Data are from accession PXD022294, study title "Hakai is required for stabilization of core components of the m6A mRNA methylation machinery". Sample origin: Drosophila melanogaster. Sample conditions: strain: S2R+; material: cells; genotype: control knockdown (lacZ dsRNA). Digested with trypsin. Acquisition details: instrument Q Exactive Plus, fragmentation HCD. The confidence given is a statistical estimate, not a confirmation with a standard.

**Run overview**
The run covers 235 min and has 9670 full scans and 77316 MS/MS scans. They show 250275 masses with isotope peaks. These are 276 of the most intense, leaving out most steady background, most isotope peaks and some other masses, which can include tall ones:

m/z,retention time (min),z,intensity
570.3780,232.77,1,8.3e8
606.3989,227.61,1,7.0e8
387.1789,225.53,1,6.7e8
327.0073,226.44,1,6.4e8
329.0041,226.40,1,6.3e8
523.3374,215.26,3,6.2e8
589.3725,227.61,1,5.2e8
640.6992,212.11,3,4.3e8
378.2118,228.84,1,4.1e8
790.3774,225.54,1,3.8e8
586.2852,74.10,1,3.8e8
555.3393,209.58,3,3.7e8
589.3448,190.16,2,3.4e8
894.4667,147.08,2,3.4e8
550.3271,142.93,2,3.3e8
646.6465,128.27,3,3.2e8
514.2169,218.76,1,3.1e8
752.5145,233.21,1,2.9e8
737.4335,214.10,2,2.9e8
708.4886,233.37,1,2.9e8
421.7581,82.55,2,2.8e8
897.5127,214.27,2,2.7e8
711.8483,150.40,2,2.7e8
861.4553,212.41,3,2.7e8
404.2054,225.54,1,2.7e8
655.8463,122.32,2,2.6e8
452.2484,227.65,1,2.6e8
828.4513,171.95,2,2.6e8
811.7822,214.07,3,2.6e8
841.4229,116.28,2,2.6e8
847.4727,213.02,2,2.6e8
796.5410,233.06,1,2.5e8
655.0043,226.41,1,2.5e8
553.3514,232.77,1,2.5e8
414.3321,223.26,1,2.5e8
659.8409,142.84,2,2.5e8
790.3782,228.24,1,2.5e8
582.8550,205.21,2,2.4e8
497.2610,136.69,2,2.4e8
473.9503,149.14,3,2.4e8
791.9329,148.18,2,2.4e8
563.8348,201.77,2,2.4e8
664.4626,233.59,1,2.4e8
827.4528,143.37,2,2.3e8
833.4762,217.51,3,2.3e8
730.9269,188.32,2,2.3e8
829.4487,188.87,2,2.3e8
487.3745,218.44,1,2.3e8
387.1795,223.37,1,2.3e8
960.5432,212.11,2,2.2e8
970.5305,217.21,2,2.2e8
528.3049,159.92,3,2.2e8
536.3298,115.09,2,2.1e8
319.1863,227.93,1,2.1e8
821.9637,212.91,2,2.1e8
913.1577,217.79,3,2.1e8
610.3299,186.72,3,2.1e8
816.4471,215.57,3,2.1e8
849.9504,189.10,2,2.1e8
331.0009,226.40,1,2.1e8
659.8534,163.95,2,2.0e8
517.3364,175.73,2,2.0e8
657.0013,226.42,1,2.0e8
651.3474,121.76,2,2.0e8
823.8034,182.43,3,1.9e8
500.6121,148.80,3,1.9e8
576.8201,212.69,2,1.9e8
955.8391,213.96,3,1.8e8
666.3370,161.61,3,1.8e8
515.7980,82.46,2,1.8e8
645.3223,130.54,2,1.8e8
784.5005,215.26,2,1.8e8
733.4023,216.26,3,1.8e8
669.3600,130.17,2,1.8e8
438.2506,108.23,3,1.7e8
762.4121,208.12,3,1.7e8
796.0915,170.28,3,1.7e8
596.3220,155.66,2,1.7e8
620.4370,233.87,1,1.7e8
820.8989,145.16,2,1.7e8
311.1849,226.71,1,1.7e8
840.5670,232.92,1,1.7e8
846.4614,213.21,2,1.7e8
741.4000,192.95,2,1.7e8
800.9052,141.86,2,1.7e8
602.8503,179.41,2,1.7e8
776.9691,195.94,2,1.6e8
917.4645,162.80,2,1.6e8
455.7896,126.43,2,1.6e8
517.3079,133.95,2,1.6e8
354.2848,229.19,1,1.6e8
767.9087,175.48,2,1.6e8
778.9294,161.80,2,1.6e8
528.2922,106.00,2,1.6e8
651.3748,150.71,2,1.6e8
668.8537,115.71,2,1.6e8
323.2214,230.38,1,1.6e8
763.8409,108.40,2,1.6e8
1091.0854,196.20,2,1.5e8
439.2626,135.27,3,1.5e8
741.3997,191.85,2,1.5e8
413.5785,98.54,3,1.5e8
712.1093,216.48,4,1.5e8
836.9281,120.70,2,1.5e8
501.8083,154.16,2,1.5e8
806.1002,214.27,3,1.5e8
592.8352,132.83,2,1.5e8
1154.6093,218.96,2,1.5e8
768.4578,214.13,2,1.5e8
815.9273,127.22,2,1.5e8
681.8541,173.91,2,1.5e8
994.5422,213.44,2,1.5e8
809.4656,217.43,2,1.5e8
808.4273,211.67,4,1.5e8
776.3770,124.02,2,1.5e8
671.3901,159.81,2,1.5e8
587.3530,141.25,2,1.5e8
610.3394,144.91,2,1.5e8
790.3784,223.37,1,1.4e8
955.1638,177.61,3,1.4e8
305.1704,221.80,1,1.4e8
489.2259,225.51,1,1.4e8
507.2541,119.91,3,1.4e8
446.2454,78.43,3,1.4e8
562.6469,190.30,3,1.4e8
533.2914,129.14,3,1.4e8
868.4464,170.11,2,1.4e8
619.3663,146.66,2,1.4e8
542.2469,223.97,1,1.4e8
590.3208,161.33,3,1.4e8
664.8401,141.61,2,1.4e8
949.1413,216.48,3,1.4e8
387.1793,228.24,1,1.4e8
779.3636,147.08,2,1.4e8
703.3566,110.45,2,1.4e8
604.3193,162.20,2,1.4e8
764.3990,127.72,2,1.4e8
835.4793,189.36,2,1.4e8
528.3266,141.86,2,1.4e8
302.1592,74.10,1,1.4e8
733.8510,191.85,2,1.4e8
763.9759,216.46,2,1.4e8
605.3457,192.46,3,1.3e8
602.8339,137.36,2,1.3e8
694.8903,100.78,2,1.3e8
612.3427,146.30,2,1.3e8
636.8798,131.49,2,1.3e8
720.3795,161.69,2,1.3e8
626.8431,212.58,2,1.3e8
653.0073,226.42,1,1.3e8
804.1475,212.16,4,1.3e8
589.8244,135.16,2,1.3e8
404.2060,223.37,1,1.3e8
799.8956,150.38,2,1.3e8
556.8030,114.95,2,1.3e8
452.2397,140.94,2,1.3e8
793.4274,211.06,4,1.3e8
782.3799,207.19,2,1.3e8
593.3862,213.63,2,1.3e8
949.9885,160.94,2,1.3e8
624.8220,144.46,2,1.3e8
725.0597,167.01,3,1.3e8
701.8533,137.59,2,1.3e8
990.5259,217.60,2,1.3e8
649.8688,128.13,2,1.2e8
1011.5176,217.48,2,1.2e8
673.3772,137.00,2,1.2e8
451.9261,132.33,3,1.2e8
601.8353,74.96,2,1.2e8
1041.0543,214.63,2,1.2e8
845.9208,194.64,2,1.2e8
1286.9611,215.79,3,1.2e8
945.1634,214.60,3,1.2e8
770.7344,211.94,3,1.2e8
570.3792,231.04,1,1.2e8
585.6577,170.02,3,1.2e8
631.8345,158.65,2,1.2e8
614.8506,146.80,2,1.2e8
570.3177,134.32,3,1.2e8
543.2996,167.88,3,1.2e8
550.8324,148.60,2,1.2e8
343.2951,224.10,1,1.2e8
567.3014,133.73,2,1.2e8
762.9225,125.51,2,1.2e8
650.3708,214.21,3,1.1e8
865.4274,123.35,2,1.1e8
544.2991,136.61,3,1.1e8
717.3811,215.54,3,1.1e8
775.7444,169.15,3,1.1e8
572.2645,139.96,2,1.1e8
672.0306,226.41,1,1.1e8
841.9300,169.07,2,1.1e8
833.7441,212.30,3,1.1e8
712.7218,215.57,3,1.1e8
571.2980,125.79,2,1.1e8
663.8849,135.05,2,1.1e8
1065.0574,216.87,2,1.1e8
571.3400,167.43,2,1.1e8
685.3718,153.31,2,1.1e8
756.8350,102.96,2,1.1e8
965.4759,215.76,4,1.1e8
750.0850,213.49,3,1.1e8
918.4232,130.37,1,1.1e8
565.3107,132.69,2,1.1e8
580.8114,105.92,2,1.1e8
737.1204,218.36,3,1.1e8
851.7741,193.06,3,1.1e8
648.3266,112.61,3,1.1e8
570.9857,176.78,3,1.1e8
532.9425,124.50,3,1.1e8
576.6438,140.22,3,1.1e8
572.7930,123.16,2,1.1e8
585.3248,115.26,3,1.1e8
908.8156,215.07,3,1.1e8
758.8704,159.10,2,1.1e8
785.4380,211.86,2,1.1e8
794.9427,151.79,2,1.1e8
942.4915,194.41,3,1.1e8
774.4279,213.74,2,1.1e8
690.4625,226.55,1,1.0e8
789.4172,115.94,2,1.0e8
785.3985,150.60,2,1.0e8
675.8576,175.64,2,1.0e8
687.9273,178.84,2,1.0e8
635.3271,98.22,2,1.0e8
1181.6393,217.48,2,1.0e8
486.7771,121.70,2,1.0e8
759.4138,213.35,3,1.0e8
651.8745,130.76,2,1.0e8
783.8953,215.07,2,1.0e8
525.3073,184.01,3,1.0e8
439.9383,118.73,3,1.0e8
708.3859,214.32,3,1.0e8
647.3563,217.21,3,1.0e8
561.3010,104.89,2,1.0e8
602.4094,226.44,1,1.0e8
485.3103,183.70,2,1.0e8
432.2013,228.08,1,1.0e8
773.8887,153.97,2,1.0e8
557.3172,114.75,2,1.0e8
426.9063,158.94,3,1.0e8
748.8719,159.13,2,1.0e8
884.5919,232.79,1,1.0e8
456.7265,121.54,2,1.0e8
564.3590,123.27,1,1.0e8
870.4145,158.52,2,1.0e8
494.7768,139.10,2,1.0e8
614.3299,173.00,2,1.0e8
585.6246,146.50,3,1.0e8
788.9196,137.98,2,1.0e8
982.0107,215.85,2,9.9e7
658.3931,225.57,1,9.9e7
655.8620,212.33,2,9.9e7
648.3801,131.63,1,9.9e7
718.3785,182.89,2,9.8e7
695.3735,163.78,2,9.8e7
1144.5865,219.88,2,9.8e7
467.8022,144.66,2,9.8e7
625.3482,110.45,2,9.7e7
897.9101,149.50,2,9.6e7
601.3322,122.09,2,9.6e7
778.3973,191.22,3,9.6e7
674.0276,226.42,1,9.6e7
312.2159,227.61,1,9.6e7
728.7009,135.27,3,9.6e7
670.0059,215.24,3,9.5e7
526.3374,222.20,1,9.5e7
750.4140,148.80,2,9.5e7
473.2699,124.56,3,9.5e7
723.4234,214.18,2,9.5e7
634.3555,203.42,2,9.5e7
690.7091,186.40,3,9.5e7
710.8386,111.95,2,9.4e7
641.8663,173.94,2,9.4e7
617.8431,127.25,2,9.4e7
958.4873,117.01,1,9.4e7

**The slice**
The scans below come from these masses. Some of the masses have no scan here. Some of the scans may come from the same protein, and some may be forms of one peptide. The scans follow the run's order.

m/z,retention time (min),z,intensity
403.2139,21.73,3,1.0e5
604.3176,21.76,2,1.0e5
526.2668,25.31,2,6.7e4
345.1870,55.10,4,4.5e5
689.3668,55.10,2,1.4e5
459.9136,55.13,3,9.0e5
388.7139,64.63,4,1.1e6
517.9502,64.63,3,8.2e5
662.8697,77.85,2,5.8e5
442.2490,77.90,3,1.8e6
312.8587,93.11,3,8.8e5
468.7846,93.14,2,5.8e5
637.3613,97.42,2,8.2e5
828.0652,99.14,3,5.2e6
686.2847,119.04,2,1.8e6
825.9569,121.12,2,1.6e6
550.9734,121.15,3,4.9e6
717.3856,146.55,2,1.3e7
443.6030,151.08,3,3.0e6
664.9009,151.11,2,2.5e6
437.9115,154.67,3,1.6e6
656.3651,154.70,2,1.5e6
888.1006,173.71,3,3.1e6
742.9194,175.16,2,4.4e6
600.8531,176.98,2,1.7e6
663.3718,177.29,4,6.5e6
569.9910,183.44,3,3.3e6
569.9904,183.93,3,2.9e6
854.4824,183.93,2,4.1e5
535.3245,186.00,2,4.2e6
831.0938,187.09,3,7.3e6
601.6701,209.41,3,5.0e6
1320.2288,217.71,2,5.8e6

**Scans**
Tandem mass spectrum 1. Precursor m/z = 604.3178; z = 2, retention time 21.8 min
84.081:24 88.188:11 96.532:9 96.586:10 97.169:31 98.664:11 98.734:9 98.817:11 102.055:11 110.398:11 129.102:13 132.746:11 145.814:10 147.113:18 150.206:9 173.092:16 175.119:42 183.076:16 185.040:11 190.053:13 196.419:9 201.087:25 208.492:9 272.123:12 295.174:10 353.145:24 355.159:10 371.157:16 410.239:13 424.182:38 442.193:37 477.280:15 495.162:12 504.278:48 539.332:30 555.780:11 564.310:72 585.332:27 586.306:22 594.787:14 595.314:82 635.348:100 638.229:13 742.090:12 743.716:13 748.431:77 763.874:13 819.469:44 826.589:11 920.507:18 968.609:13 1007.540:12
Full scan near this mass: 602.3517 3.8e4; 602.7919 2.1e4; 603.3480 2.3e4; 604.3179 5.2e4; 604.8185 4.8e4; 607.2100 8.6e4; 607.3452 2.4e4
Call: EASTALASSSKR
Posterior probability: 99%
Explained peaks:
84.081	imm. K-NH3
102.055	a1
173.092	a2
175.119	y1
183.076	b2-H2O
201.087	b2
371.157	b4-H2O
410.239	y8++
442.193	b5-H2O
477.280	y4
504.278	y10++
564.310	y5
595.314	precursor-H2O++
635.348	y6
748.431	y7
819.469	y8
920.507	y9
1007.540	y10

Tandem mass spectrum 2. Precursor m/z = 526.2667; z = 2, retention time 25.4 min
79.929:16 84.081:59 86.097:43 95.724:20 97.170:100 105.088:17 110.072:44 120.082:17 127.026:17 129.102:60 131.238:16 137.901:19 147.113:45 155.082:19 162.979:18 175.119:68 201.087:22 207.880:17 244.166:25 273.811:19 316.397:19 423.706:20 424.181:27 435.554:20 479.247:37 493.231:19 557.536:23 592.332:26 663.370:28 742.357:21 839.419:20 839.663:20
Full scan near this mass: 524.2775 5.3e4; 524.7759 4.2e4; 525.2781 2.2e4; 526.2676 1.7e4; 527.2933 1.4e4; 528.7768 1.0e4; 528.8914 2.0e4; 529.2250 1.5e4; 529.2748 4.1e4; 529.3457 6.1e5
Relative to scan 1, the neutral mass is about 156.10 Da lighter. Recurring here: that scan's b2. Moved by the same mass: scan 1's y6 to 479.247 (y5 here), y7 to 592.332 (y6 here), y8 to 663.370 (y7 here).
Call: EASTALASSSK
Posterior probability: 90%
Explained peaks:
84.081	imm. K-NH3
86.097	imm. L/I
129.102	y1-H2O
147.113	y1
201.087	b2
479.247	y5
592.332	y6
663.370	y7

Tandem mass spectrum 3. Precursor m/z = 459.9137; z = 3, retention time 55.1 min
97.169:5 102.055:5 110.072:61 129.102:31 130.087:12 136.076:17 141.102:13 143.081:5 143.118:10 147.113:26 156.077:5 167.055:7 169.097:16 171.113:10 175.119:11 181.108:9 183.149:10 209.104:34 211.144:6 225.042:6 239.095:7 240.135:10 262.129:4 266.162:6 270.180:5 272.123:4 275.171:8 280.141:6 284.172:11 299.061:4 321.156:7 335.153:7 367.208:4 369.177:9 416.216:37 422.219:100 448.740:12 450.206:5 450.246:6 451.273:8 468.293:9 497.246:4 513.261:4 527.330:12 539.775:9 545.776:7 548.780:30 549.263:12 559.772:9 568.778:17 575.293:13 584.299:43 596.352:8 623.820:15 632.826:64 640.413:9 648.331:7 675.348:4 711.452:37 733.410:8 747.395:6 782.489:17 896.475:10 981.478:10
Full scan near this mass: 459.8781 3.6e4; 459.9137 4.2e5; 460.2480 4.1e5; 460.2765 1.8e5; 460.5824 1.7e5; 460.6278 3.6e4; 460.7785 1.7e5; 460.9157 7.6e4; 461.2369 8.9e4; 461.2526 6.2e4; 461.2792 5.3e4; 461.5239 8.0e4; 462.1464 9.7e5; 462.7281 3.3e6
Call: IPAAEYHQALHK
Posterior probability: 99%
Explained peaks:
102.055	imm. E
110.072	imm. H
129.102	y1-H2O
130.087	y1-NH3
136.076	imm. Y
141.102	int. PA-CO
143.081	int. AA
147.113	y1
169.097	int. PA
183.149	a2
211.144	b2
240.135	int. PAA
266.162	y2-H2O
272.123	int. AAE
284.172	y2
367.208	y6++
369.177	int. PAAE
422.219	y11+++
448.740	y7++
450.246	int. HQAL
468.293	y4
513.261	y8++
539.775	y9-H2O++
548.780	y9++
575.293	y10-H2O++
584.299	y10++
596.352	y5
623.820	y11-H2O++
632.826	y11++
733.410	y6
896.475	y7
981.478	b9

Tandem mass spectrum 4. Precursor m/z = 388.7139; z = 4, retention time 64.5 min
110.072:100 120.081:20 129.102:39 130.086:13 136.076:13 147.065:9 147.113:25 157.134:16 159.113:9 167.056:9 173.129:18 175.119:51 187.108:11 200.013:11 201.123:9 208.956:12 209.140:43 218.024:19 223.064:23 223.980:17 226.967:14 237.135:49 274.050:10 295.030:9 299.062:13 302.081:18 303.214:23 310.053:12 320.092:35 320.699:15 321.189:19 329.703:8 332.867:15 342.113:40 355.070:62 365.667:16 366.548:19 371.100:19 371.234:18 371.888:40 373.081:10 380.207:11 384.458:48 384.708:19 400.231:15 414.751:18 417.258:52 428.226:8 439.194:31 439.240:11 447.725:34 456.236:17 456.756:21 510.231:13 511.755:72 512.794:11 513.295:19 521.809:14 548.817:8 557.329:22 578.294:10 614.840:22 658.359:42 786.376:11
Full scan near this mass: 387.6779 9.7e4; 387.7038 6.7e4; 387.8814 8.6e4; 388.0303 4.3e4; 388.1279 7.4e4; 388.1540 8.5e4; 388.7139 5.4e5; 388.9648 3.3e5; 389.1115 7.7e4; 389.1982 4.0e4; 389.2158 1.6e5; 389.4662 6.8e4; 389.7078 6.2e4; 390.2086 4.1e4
Call: HVSDAIRDQLNKR
Posterior probability: 99%
Explained peaks:
110.072	imm. H
159.113	int. VS-CO
175.119	y1
187.108	int. VS
209.140	a2
237.135	b2
303.214	y2
321.189	y5-NH3++
329.703	y5++
371.888	y9+++
384.458	precursor-NH3++++
384.708	precursor-NH3++++ 13C
400.231	y3-NH3
417.258	y3
439.194	b4
439.240	y11+++
447.725	b8++
456.756	y7-NH3++
510.231	b5
511.755	b9++
513.295	y8-NH3++
521.809	y8++
548.817	y9-NH3++
557.329	y9++
614.840	y10++
658.359	y11++

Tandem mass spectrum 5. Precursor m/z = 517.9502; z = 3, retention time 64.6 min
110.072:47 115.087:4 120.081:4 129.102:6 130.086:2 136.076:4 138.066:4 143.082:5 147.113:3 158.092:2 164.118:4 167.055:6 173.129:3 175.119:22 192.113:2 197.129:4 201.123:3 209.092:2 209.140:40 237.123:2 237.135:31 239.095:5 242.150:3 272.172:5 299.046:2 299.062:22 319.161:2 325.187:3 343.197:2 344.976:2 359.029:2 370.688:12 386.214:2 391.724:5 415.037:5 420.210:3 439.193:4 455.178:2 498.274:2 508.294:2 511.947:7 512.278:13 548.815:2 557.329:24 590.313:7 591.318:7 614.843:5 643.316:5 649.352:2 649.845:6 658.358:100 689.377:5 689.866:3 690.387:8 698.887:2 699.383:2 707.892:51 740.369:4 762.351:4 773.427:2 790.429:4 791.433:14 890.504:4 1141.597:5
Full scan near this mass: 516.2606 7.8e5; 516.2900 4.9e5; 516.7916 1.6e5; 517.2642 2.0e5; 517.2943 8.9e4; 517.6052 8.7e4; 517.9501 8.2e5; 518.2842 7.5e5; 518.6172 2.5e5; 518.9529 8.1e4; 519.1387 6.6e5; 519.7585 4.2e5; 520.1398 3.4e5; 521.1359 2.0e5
The same neutral mass as scan 4, in a different charge state and at about the same time. Recurring here: scan 4's b2, b4, y1, y9++, y10++ and y11++.
Call: HVSDAIRDQLNKR
Posterior probability: 99%
Explained peaks:
110.072	imm. H
158.092	y1-NH3
175.119	y1
209.140	a2
237.135	b2
242.150	int. QL
439.193	b4
511.947	precursor-H2O+++
512.278	precursor-NH3+++
548.815	y9-NH3++
557.329	y9++
614.843	y10++
649.352	y11-H2O++
649.845	y11-NH3++
658.358	y11++
698.887	y12-H2O++
699.383	y12-NH3++
707.892	y12++
773.427	y6

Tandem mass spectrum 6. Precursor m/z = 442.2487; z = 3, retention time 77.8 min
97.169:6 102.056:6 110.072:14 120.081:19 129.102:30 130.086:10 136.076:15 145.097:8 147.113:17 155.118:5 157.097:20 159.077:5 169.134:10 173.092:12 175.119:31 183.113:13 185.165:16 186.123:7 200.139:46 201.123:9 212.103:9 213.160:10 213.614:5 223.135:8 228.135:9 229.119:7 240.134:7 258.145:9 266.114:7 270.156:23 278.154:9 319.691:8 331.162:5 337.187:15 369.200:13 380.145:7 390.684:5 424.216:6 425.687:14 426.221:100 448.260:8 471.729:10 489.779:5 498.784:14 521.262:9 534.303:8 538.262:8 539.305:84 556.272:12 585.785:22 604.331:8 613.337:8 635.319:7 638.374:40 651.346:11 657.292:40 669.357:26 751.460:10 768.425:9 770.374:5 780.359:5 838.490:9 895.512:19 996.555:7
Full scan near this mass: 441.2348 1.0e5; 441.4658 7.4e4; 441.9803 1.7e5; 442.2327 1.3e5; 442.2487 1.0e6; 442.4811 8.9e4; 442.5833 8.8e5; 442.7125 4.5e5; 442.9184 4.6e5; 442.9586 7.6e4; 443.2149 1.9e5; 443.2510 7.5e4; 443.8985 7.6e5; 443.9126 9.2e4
Call: VGTATGSIVLGGHR
Posterior probability: 99%
Explained peaks:
110.072	imm. H
129.102	a2
145.097	int. TA-CO
157.097	b2
159.077	int. GT
173.092	int. TA
175.119	y1
183.113	int. SI-H2O
185.165	int. IV-CO
201.123	int. SI
213.160	int. IV
213.614	y4++
228.135	int. LGG
240.134	b3-H2O
258.145	b3
270.156	y5++
319.691	y6++
331.162	int. GTAT
369.200	y3
426.221	y4
448.260	y9++
489.779	y10-H2O++
498.784	y10++
534.303	y11++
539.305	y5
556.272	b7-H2O
604.331	y13-H2O++
613.337	y13++
638.374	y6
669.357	b8-H2O
751.460	y7
768.425	b9-H2O
838.490	y8
895.512	y9
996.555	y10

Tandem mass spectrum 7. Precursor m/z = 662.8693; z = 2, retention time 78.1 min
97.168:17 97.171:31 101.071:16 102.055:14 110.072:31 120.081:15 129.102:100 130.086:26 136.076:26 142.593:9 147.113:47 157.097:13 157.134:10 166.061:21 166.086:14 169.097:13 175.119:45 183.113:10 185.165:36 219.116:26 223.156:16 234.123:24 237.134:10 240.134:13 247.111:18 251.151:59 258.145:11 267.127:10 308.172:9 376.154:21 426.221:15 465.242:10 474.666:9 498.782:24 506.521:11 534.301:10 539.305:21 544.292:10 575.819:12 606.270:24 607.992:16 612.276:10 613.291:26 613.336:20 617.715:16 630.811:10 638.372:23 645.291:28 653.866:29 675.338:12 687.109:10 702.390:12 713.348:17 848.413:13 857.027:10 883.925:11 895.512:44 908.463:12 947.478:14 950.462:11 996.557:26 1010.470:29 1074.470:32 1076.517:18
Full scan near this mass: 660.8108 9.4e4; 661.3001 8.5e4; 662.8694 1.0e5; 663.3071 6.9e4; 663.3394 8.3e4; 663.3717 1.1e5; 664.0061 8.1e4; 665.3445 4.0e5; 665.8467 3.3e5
Same neutral mass as scan 6, in a different charge state and at about the same time. Recurring here: scan 6's y4, y5, y6, y9, y10, y10++, y11++ and y13++.
Call: VGTATGSIVLGGHR
Posterior probability: 99%
Explained peaks:
110.072	imm. H
129.102	a2
157.097	b2
175.119	y1
240.134	b3-H2O
258.145	b3
426.221	y4
498.782	y10++
534.301	y11++
539.305	y5
575.819	b13++
613.336	y13++
638.372	y6
653.866	precursor-H2O++
895.512	y9
996.557	y10

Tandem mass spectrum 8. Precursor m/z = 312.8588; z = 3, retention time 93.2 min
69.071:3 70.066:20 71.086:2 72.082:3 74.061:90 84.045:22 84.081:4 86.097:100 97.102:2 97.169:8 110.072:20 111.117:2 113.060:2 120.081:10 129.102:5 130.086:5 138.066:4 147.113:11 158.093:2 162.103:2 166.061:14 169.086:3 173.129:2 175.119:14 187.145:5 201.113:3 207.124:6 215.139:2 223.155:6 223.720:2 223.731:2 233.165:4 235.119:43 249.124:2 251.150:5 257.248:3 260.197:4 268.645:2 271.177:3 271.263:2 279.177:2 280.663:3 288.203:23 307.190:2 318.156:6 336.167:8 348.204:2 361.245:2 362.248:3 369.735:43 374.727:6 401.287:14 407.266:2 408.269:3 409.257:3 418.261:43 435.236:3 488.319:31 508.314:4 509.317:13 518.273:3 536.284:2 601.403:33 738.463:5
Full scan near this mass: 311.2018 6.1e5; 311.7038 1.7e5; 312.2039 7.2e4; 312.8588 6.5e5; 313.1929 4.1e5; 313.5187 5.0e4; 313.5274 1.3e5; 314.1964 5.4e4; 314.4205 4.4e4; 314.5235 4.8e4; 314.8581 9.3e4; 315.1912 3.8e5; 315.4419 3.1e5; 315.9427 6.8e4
Call: TPHISLLR
Posterior probability: 99%
Explained peaks:
70.066	imm. P
74.061	a1
86.097	imm. L/I
110.072	imm. H
158.093	y1-NH3
175.119	y1
207.124	int. PH-CO
223.155	int. HI-CO
235.119	int. PH
251.150	int. HI
268.645	b5++
271.177	y2-NH3
279.177	y7+++
288.203	y2
318.156	b3-H2O
336.167	b3
348.204	int. PHI
369.735	y6++
401.287	y3
409.257	y7-H2O++
418.261	y7++
435.236	int. PHIS
488.319	y4
518.273	b5-H2O
536.284	b5
601.403	y5
738.463	y6

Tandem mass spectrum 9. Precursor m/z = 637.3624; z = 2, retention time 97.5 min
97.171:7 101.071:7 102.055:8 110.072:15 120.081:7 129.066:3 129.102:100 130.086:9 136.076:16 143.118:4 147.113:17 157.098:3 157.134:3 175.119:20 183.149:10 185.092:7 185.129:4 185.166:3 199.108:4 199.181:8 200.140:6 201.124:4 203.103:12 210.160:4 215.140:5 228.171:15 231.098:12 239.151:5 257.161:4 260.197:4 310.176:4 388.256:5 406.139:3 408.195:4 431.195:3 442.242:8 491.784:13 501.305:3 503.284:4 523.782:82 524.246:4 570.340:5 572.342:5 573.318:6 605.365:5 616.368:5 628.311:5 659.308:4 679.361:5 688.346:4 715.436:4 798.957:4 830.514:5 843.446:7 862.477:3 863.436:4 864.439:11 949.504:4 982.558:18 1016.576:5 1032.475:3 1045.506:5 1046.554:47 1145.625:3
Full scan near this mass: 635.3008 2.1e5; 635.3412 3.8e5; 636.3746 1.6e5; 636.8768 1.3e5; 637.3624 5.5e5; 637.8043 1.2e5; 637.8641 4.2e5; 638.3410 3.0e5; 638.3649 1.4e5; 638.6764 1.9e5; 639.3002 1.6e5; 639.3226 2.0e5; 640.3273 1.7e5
Call: KVPSM(ox)VLDQLK
Posterior probability: 99%
Explained peaks:
101.071	imm. Q
129.102	y1-H2O
130.086	y1-NH3
147.113	y1
210.160	b2-H2O
228.171	b2
260.197	y2
388.256	y3
431.195	int. VPSM(ox)
491.784	y9-CH4SO++
503.284	y4
523.782	y9++
573.318	y10++
605.365	precursor-CH4SO++
616.368	y5
659.308	int. PSM(ox)VLD
715.436	y6
862.477	y7
949.504	y8
982.558	y9-CH4SO
1046.554	y9
1145.625	y10

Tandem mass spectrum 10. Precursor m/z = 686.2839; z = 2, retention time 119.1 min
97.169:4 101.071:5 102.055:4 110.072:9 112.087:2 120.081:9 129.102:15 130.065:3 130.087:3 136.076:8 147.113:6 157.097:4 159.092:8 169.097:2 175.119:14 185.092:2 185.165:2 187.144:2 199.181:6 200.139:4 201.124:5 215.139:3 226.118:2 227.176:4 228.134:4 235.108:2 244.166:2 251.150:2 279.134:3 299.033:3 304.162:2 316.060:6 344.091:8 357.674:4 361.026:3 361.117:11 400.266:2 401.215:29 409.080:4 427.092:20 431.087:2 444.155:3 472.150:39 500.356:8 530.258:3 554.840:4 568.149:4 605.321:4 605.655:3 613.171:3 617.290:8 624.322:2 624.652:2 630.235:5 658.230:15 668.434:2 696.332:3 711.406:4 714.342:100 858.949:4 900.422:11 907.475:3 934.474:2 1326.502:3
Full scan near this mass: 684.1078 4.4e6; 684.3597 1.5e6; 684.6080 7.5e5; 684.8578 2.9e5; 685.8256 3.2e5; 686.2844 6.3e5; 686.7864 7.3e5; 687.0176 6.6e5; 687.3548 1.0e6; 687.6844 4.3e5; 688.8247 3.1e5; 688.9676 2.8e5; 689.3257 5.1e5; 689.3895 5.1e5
Call: C(nem)DQWPSEPER
Posterior probability: 99%
Explained peaks:
101.071	imm. Q
102.055	imm. E
112.087	imm. R-NH3
157.097	int. PS-CO
159.092	imm. W
175.119	y1
185.092	int. PS
304.162	y2
344.091	b2
357.674	y6++
401.215	y3
444.155	a3
472.150	b3
530.258	y4
617.290	y5
630.235	a4
658.230	b4
696.332	y6-H2O
714.342	y6
900.422	y7

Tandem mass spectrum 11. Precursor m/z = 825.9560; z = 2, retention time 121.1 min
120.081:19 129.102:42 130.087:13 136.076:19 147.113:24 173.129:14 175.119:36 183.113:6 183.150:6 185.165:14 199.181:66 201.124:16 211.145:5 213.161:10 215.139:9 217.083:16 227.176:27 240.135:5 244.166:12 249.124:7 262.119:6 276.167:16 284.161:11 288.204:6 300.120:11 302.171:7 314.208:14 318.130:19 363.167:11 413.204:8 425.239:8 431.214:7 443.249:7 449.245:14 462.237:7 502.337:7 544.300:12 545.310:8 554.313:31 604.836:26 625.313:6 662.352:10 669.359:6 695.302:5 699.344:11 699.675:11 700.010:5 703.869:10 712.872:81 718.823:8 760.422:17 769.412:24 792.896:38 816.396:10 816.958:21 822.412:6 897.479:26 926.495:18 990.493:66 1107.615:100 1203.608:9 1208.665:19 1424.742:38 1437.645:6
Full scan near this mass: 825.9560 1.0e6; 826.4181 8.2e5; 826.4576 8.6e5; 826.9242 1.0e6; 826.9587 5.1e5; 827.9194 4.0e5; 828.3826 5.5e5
Call: IISETPIHEETLLR
Posterior probability: 99%
Explained peaks:
175.119	y1
183.150	int. PI-CO
199.181	a2
211.145	int. PI
215.139	int. TL
217.083	int. SE
227.176	b2
288.204	y2
300.120	int. SET-H2O
314.208	b3
318.130	int. SET
425.239	b4-H2O
431.214	int. ISET
443.249	b4
449.245	y7++
502.337	y4
544.300	b5
545.310	y9-H2O++
554.313	y9++
604.836	y10++
669.359	y11++
703.869	y12-H2O++
712.872	y12++
760.422	y6
769.412	y13++
816.958	precursor-H2O++
897.479	y7
1107.615	y9
1208.665	y10
1424.742	y12
Probably co-isolated: TVTFNVPQQEM(ox)LTK, charge 2, m/z 826.42; its peaks: y1 147.113, b2 201.124, b3 302.171, b6 662.352, y8 990.493, y10 1203.608

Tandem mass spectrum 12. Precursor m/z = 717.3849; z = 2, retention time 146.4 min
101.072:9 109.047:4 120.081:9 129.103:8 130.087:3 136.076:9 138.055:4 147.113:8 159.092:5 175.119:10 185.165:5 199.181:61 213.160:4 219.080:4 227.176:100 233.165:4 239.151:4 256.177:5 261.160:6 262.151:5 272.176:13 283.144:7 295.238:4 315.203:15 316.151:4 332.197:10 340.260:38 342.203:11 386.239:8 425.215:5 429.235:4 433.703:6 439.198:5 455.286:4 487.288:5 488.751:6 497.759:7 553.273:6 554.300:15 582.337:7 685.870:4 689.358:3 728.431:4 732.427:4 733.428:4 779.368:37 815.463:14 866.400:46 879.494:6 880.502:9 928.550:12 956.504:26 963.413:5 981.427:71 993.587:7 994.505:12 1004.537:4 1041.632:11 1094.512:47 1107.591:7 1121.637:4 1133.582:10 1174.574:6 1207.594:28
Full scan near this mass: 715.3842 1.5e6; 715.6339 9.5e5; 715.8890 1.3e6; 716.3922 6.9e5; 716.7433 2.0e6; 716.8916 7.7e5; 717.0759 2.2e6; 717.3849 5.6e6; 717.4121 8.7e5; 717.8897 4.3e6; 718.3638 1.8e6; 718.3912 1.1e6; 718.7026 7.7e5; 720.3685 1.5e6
Call: LLLLDSPEQYSR
Posterior probability: 99%
Explained peaks:
101.072	imm. Q
136.076	imm. Y
175.119	y1
199.181	a2
227.176	b2
262.151	y2
316.151	int. LDS
340.260	b3
342.203	int. LLD
425.215	y3
429.235	int. LLDS
433.703	y7++
455.286	int. LLLD
553.273	y4
779.368	y6
866.400	y7
963.413	y8-H2O
981.427	y8
1094.512	y9
1207.594	y10

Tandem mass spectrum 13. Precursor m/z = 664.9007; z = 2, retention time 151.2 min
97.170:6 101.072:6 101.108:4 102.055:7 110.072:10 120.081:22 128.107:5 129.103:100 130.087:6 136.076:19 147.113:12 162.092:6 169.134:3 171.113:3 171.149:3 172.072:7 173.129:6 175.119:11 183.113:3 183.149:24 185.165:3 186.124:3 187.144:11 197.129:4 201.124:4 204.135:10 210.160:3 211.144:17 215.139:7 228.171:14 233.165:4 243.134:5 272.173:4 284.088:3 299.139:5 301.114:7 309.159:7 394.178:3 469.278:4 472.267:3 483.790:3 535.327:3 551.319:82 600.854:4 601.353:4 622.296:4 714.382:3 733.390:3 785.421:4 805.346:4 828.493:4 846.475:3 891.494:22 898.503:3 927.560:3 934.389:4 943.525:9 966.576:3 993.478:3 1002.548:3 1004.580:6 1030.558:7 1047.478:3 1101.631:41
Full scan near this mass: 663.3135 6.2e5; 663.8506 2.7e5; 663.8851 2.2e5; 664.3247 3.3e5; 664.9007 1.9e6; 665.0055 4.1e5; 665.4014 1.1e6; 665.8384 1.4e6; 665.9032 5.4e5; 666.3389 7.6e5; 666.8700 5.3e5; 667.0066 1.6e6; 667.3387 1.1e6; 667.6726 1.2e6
Call: KVPLGGELFALGK
Posterior probability: 99%
Explained peaks:
101.108	a1
102.055	imm. E
120.081	imm. F
129.103	y1-H2O
130.087	y1-NH3
147.113	y1
169.134	int. VP-CO
171.113	int. LG
186.124	y2-H2O
197.129	int. VP
204.135	y2
210.160	b2-H2O
211.144	b2-NH3
215.139	int. EL-CO
228.171	b2
243.134	int. EL
535.327	y5
551.319	y11++
600.854	y12++
601.353	y12++ 13C
891.494	y9
1004.580	y10
1101.631	y11

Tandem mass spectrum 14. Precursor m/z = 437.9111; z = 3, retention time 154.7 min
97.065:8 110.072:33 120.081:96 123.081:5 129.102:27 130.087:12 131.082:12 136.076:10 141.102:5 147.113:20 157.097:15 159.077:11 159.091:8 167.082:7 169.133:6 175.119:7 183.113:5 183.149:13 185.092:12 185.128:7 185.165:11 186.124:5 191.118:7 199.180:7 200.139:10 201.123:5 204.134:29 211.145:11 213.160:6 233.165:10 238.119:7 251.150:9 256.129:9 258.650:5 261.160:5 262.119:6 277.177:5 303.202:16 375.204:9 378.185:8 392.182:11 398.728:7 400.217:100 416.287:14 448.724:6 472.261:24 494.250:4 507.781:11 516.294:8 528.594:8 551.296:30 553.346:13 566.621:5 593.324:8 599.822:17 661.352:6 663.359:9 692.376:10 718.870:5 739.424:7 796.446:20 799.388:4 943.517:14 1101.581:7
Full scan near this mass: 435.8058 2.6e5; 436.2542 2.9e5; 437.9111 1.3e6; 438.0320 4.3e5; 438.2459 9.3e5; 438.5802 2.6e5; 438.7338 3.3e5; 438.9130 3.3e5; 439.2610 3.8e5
Call: LPSAFGWHLVGK
Posterior probability: 99%
Explained peaks:
110.072	imm. H
120.081	imm. F
129.102	y1-H2O
130.087	y1-NH3
131.082	int. SA-CO
147.113	y1
157.097	int. VG
159.077	int. SA
159.091	imm. W
167.082	int. PS-H2O
183.149	a2
185.092	int. PS
185.165	int. LV-CO
186.124	y2-H2O
204.134	y2
211.145	b2
213.160	int. LV
238.119	int. PSA-H2O
251.150	int. HL
256.129	int. PSA
277.177	y5++
303.202	y3
398.728	y7++
400.217	y11+++
416.287	y4
448.724	b8++
472.261	y8++
494.250	int. GWHL
507.781	y9++
551.296	y10++
553.346	y5
599.822	y11++
739.424	y6
796.446	y7
943.517	y8
1101.581	y10

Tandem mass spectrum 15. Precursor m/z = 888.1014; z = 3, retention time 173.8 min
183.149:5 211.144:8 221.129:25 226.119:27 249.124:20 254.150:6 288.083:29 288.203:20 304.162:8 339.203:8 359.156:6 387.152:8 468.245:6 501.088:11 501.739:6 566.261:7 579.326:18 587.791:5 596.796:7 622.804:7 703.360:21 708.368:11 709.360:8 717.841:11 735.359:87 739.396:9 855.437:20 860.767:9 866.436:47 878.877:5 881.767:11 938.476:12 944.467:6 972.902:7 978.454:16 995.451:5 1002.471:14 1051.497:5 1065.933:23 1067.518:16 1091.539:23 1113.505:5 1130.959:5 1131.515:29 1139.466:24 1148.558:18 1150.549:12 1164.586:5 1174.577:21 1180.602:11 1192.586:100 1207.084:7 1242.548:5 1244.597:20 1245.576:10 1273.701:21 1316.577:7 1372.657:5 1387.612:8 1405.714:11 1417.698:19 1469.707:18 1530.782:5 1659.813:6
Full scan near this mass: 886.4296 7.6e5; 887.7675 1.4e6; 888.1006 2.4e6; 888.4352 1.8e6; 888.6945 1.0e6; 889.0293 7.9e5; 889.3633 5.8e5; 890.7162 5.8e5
Call: TFLSEREDLTPQIEM(ox)FEFKER picked at isotope +1
Posterior probability: 99%
Explained peaks:
221.129	a2
226.119	int. PQ
249.124	b2
304.162	y2
339.203	int. PQI
468.245	int. PQIE
501.739	y7++
566.261	y8++
579.326	y4
587.791	b10-H2O++
596.796	b10++
622.804	y9++
703.360	y11-CH4SO++
708.368	y5
735.359	y11++
855.437	y6
866.436	precursor-CH4SO+++
881.767	precursor-H2O+++
938.476	y7-CH4SO
978.454	b8
1002.471	y7
1067.518	y8-CH4SO
1091.539	b9
1113.505	y8-H2O
1131.515	y8
1150.549	y18++
1164.586	a10
1174.577	b10-H2O
1180.602	y9-CH4SO
1192.586	b10
1207.084	y19++
1244.597	y9
1372.657	y10
1405.714	y11-CH4SO
1417.698	b12
1469.707	y11
1530.782	b13
1659.813	b14

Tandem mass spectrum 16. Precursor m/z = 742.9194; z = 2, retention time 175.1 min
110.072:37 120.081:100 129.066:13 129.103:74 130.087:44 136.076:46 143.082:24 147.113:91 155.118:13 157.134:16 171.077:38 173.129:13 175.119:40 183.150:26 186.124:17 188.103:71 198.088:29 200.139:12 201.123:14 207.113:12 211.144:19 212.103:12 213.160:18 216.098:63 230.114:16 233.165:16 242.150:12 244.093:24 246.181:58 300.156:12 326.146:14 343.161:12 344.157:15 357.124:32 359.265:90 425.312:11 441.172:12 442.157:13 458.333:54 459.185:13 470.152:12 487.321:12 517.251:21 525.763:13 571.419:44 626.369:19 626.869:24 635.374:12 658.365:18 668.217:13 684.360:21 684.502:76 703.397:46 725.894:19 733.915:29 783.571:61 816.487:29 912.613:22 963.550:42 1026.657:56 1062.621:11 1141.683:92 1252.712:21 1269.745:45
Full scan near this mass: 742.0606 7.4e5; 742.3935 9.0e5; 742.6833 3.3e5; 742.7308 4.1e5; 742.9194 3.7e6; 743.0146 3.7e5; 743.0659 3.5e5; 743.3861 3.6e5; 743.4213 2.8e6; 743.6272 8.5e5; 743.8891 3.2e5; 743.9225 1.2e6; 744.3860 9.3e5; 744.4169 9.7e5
Call: NTQDNEVLLVLVK
Posterior probability: 99%
Explained peaks:
129.103	y1-H2O
130.087	y1-NH3
147.113	y1
188.103	a2
198.088	b2-H2O
212.103	int. TQ-H2O
213.160	int. VL
216.098	b2
230.114	int. TQ
244.093	int. QD
246.181	y2
326.146	b3-H2O
343.161	int. NEV
344.157	b3
359.265	y3
425.312	int. VLLV
441.172	b4-H2O
442.157	b4-NH3
458.333	y4
459.185	b4
571.419	y5
626.369	y11-H2O++
626.869	y11-H2O++ 13C
635.374	y11++
684.502	y6
733.915	precursor-H2O++
783.571	y7
912.613	y8
1026.657	y9
1141.683	y10
1252.712	y11-NH3
1269.745	y11

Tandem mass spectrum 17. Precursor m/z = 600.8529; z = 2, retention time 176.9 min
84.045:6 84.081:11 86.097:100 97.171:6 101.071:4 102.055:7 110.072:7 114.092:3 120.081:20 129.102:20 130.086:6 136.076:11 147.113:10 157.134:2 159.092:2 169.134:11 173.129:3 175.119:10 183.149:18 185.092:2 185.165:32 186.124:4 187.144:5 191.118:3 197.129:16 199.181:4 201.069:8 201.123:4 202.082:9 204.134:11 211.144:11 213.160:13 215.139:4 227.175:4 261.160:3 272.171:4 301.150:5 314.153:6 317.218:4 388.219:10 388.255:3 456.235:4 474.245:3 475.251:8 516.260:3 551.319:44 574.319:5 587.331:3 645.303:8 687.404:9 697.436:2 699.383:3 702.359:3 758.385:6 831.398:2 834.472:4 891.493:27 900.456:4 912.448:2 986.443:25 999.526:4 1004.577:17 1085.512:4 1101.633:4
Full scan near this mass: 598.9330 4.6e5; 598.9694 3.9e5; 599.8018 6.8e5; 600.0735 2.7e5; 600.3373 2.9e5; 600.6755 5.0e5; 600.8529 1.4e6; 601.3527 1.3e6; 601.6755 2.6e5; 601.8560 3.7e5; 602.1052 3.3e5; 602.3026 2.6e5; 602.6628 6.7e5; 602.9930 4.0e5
Relative to scan 13, the neutral mass is about 128.10 Da lighter. The peaks in common include scan 13's y1, y2, y9, y10, y11 and y11++.
Call: VPLGGELFALGK
Posterior probability: 99%
Explained peaks:
84.045	imm. E-H2O
84.081	imm. K-NH3
86.097	imm. L/I
102.055	imm. E
120.081	imm. F
129.102	y1-H2O
130.086	y1-NH3
147.113	y1
169.134	a2
183.149	int. PL-CO
186.124	y2-H2O
197.129	b2
204.134	y2
211.144	int. PL
261.160	int. LF
317.218	y3
388.255	y4
551.319	y11++
834.472	y8
891.493	y9
1004.577	y10
1101.633	y11

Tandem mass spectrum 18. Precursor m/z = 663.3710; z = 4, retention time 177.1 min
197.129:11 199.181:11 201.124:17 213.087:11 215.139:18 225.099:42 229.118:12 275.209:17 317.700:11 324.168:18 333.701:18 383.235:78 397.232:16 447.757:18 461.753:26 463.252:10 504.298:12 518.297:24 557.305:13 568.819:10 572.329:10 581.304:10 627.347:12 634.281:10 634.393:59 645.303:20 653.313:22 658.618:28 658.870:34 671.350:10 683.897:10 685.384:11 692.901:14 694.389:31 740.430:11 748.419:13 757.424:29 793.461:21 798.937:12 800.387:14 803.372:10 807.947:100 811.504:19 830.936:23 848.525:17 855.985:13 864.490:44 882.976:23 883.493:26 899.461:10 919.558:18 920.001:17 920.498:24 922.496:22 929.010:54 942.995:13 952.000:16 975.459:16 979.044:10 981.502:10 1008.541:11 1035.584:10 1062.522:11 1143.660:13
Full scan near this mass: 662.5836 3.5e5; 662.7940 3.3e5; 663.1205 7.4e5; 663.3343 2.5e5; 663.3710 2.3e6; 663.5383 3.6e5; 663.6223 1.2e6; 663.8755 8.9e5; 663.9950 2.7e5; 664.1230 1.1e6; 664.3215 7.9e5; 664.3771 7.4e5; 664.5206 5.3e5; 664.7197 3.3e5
Call: unidentified

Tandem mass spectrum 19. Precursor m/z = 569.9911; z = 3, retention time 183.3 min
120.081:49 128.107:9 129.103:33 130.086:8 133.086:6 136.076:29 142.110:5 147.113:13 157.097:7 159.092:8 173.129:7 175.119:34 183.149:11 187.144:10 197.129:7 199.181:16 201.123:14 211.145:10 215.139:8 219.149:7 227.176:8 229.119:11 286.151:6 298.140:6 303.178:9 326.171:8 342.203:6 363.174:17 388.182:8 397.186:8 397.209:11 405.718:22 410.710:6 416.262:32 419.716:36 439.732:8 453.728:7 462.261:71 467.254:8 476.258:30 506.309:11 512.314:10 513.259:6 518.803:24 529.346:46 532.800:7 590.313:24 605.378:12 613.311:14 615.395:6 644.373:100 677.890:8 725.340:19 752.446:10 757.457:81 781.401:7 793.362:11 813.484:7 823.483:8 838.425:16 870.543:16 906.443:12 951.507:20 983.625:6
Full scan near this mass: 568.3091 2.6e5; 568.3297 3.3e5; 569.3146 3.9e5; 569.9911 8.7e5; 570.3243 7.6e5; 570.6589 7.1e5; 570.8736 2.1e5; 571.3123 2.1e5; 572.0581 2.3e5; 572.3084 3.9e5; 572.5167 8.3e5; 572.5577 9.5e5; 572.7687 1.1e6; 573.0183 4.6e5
Call: C(nem)RKPDLLLDIIQR
Posterior probability: 99%
Explained peaks:
175.119	y1
199.181	int. LL-CO
201.123	int. DL-CO
227.176	int. LL
229.119	int. DL
286.151	y2-NH3
303.178	y2
326.171	int. PDL
342.203	int. DLL
363.174	b5++
410.710	b6-H2O++
416.262	y3
419.716	b6++
467.254	b7-H2O++
476.258	b7++
512.314	y4-NH3
513.259	b3
529.346	y4
532.800	b8++
590.313	b9++
644.373	y5
725.340	b5
757.457	y6
838.425	b6
870.543	y7
951.507	b7
983.625	y8

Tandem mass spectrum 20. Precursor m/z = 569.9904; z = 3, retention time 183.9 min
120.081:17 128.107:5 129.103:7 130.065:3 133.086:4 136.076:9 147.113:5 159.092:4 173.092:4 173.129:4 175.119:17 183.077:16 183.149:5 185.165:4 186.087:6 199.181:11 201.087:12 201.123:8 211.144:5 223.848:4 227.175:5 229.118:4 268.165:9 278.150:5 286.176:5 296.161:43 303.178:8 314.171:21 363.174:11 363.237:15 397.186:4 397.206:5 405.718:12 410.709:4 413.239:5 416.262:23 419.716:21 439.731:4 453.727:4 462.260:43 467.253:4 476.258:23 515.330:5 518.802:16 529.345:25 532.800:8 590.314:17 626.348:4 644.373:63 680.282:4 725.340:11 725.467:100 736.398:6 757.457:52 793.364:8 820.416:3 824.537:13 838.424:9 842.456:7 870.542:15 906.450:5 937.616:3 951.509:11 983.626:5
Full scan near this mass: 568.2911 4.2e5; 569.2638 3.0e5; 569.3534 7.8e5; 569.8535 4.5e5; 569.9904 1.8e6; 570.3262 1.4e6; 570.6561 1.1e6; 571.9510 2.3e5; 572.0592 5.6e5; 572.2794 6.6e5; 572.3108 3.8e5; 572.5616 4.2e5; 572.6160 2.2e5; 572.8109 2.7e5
The same precursor as scan 19. Recurring here: scan 19's y1, y2, y3, y4, y5, y6, y7 and y8.
Call: C(nem)RKPDLLLDIIQR
Posterior probability: 99%
Explained peaks:
175.119	y1
199.181	int. LL-CO
201.123	int. DL-CO
227.175	int. LL
229.118	int. DL
303.178	y2
363.174	b5++
410.709	b6-H2O++
416.262	y3
419.716	b6++
467.253	b7-H2O++
476.258	b7++
529.345	y4
532.800	b8++
590.314	b9++
644.373	y5
725.340	b5
757.457	y6
820.416	b6-H2O
838.424	b6
870.542	y7
951.509	b7
983.626	y8

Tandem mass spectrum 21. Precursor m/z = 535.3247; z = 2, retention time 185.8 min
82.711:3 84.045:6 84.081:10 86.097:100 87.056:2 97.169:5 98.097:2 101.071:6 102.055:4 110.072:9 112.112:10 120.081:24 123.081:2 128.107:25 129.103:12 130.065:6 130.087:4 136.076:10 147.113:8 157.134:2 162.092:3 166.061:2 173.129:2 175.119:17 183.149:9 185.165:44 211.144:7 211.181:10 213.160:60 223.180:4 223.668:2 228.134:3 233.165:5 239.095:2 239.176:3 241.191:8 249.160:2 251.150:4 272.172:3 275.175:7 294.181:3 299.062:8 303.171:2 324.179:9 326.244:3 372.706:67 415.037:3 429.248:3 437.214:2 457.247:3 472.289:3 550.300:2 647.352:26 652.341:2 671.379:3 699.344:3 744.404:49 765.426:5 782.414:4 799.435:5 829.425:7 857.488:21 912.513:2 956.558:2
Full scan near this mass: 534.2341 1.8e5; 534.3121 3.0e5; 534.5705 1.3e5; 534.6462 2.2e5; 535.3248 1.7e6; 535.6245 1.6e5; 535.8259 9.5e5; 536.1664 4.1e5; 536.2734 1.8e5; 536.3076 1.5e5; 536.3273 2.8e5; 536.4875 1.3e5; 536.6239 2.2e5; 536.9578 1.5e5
Call: IVLPPIFDR
Posterior probability: 99%
Explained peaks:
86.097	imm. L/I
120.081	imm. F
175.119	y1
183.149	int. LP-CO
185.165	a2
211.144	int. LP
213.160	b2
324.179	y5++
326.244	b3
372.706	y6++
429.248	y7++
437.214	y3
550.300	y4
647.352	y5
744.404	y6
857.488	y7
956.558	y8

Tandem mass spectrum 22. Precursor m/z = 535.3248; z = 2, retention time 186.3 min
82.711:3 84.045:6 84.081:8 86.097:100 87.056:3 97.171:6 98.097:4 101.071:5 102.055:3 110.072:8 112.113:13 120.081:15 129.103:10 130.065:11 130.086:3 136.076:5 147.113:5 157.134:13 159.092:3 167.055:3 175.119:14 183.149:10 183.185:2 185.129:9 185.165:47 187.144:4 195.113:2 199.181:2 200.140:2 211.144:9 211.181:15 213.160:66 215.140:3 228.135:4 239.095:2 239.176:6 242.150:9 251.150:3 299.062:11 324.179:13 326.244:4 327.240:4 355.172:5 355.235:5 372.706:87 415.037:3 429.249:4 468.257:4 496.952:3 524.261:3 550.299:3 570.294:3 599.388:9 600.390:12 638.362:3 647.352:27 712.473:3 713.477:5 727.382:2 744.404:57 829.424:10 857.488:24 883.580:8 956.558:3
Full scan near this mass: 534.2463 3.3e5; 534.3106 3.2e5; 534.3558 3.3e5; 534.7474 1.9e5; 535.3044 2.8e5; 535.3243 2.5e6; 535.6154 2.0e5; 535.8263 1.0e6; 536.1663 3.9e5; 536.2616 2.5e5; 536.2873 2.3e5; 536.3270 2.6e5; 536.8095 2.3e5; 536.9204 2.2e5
The same precursor as scan 21 and at about the same time. The peaks in common include scan 21's y4, y5, y5++, y6, y6++, y7, y7++ and y8.
Call: IVLPPIFDR
Posterior probability: 99%
Explained peaks:
86.097	imm. L/I
120.081	imm. F
175.119	y1
183.149	int. LP-CO
185.165	a2
195.113	int. PP
211.144	int. LP
213.160	b2
324.179	y5++
326.244	b3
372.706	y6++
429.249	y7++
550.299	y4
570.294	int. PPIFD
647.352	y5
727.382	y6-NH3
744.404	y6
857.488	y7
956.558	y8
Probably co-isolated: LAGLLPILTR, charge 2, m/z 533.85; its peaks: b2 185.129, b3 242.150, b4 355.235, y5 599.388, y6 712.473

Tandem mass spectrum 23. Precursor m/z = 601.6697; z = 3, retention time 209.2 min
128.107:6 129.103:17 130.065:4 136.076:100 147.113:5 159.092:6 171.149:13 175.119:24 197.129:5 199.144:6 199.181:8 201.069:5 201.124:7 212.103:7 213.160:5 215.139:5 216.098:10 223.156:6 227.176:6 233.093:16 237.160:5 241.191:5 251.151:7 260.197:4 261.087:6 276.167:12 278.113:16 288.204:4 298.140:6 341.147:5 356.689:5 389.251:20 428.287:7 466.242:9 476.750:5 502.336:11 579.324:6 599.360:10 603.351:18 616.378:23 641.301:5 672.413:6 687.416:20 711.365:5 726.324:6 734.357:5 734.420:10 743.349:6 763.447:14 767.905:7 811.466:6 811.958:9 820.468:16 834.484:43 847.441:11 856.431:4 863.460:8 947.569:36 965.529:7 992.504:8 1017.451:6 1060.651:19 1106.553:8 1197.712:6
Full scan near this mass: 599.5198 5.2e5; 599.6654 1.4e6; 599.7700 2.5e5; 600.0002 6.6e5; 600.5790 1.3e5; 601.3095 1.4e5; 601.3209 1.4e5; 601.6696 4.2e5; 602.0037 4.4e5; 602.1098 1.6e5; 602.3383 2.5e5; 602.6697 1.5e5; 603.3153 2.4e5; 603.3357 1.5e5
Call: YNTNLHILFANLLTR
Posterior probability: 99%
Explained peaks:
136.076	imm. Y
175.119	y1
197.129	int. LT-H2O
199.181	int. IL-CO
215.139	int. LT
216.098	int. NT
223.156	int. LH-CO
227.176	int. IL
251.151	int. LH
261.087	b2-NH3
276.167	y2
278.113	b2
389.251	y3
466.242	int. TNLH
476.750	b8-NH3++
502.336	y4
599.360	y10++
616.378	y5
687.416	y6
726.324	b6-NH3
743.349	b6
763.447	y13++
811.466	y14-H2O++
811.958	y14-NH3++
820.468	y14++
834.484	y7
856.431	b7
947.569	y8
1060.651	y9
1197.712	y10

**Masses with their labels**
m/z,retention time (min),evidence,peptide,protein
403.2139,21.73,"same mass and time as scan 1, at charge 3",EASTALASSSKR,IntS1
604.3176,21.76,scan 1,EASTALASSSKR,IntS1
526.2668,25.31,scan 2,EASTALASSSK,IntS1
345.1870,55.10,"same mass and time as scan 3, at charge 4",IPAAEYHQALHK,IntS1
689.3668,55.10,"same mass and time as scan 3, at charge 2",IPAAEYHQALHK,IntS1
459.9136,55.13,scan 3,IPAAEYHQALHK,IntS1
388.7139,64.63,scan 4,HVSDAIRDQLNKR,IntS1
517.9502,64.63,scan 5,HVSDAIRDQLNKR,IntS1
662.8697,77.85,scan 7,VGTATGSIVLGGHR,"Uncharacterized protein, isoform A (Q9VWJ1)"
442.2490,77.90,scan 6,VGTATGSIVLGGHR,"Uncharacterized protein, isoform A (Q9VWJ1)"
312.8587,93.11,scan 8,TPHISLLR,IntS1
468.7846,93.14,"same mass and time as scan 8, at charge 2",TPHISLLR,IntS1
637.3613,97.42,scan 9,KVPSM(ox)VLDQLK,IntS1
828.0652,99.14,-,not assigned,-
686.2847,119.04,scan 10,C(nem)DQWPSEPER,IntS1
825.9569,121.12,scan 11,IISETPIHEETLLR,IntS1
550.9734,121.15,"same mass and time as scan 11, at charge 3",IISETPIHEETLLR,IntS1
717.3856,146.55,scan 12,LLLLDSPEQYSR,IntS1
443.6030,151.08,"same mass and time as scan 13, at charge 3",KVPLGGELFALGK,IntS1
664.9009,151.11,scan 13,KVPLGGELFALGK,IntS1
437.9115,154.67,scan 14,LPSAFGWHLVGK,"Uncharacterized protein, isoform A (Q9VWJ1)"
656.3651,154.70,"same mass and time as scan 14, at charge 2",LPSAFGWHLVGK,"Uncharacterized protein, isoform A (Q9VWJ1)"
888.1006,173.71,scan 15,TFLSEREDLTPQIEM(ox)FEFKER picked at isotope +1,IntS1
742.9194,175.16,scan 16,NTQDNEVLLVLVK,IntS1
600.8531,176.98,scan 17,VPLGGELFALGK,IntS1
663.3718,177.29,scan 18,not assigned,-
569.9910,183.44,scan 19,C(nem)RKPDLLLDIIQR,IntS1
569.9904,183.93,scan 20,C(nem)RKPDLLLDIIQR,IntS1
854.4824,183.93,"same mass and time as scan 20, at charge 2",C(nem)RKPDLLLDIIQR,IntS1
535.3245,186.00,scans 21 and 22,IVLPPIFDR,"Uncharacterized protein, isoform A (Q9VWJ1)"
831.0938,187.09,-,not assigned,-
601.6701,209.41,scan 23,YNTNLHILFANLLTR,IntS1
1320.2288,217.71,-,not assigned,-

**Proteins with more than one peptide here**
- Scans 1, 2, 3, 4, 5, 8, 9, 10, 11, 12, 13, 15, 16, 17, 19, 20 and 23: 15 peptides of Integrator complex subunit 1 (IntS1, Q9W1C5). These scans cover residues 15-27, 51-62, 175-189, 236-243, 305-317, 376-388, 495-515, 583-616, 622-635, 814-824 and 839-851 of its 2053 residues.
- Scans 6, 7, 14, 21 and 22: 3 peptides of Uncharacterized protein, isoform A (Dmel\CG8034, Q9VWJ1). These scans cover residues 369-382, 485-493 and 556-567 of its 647 residues.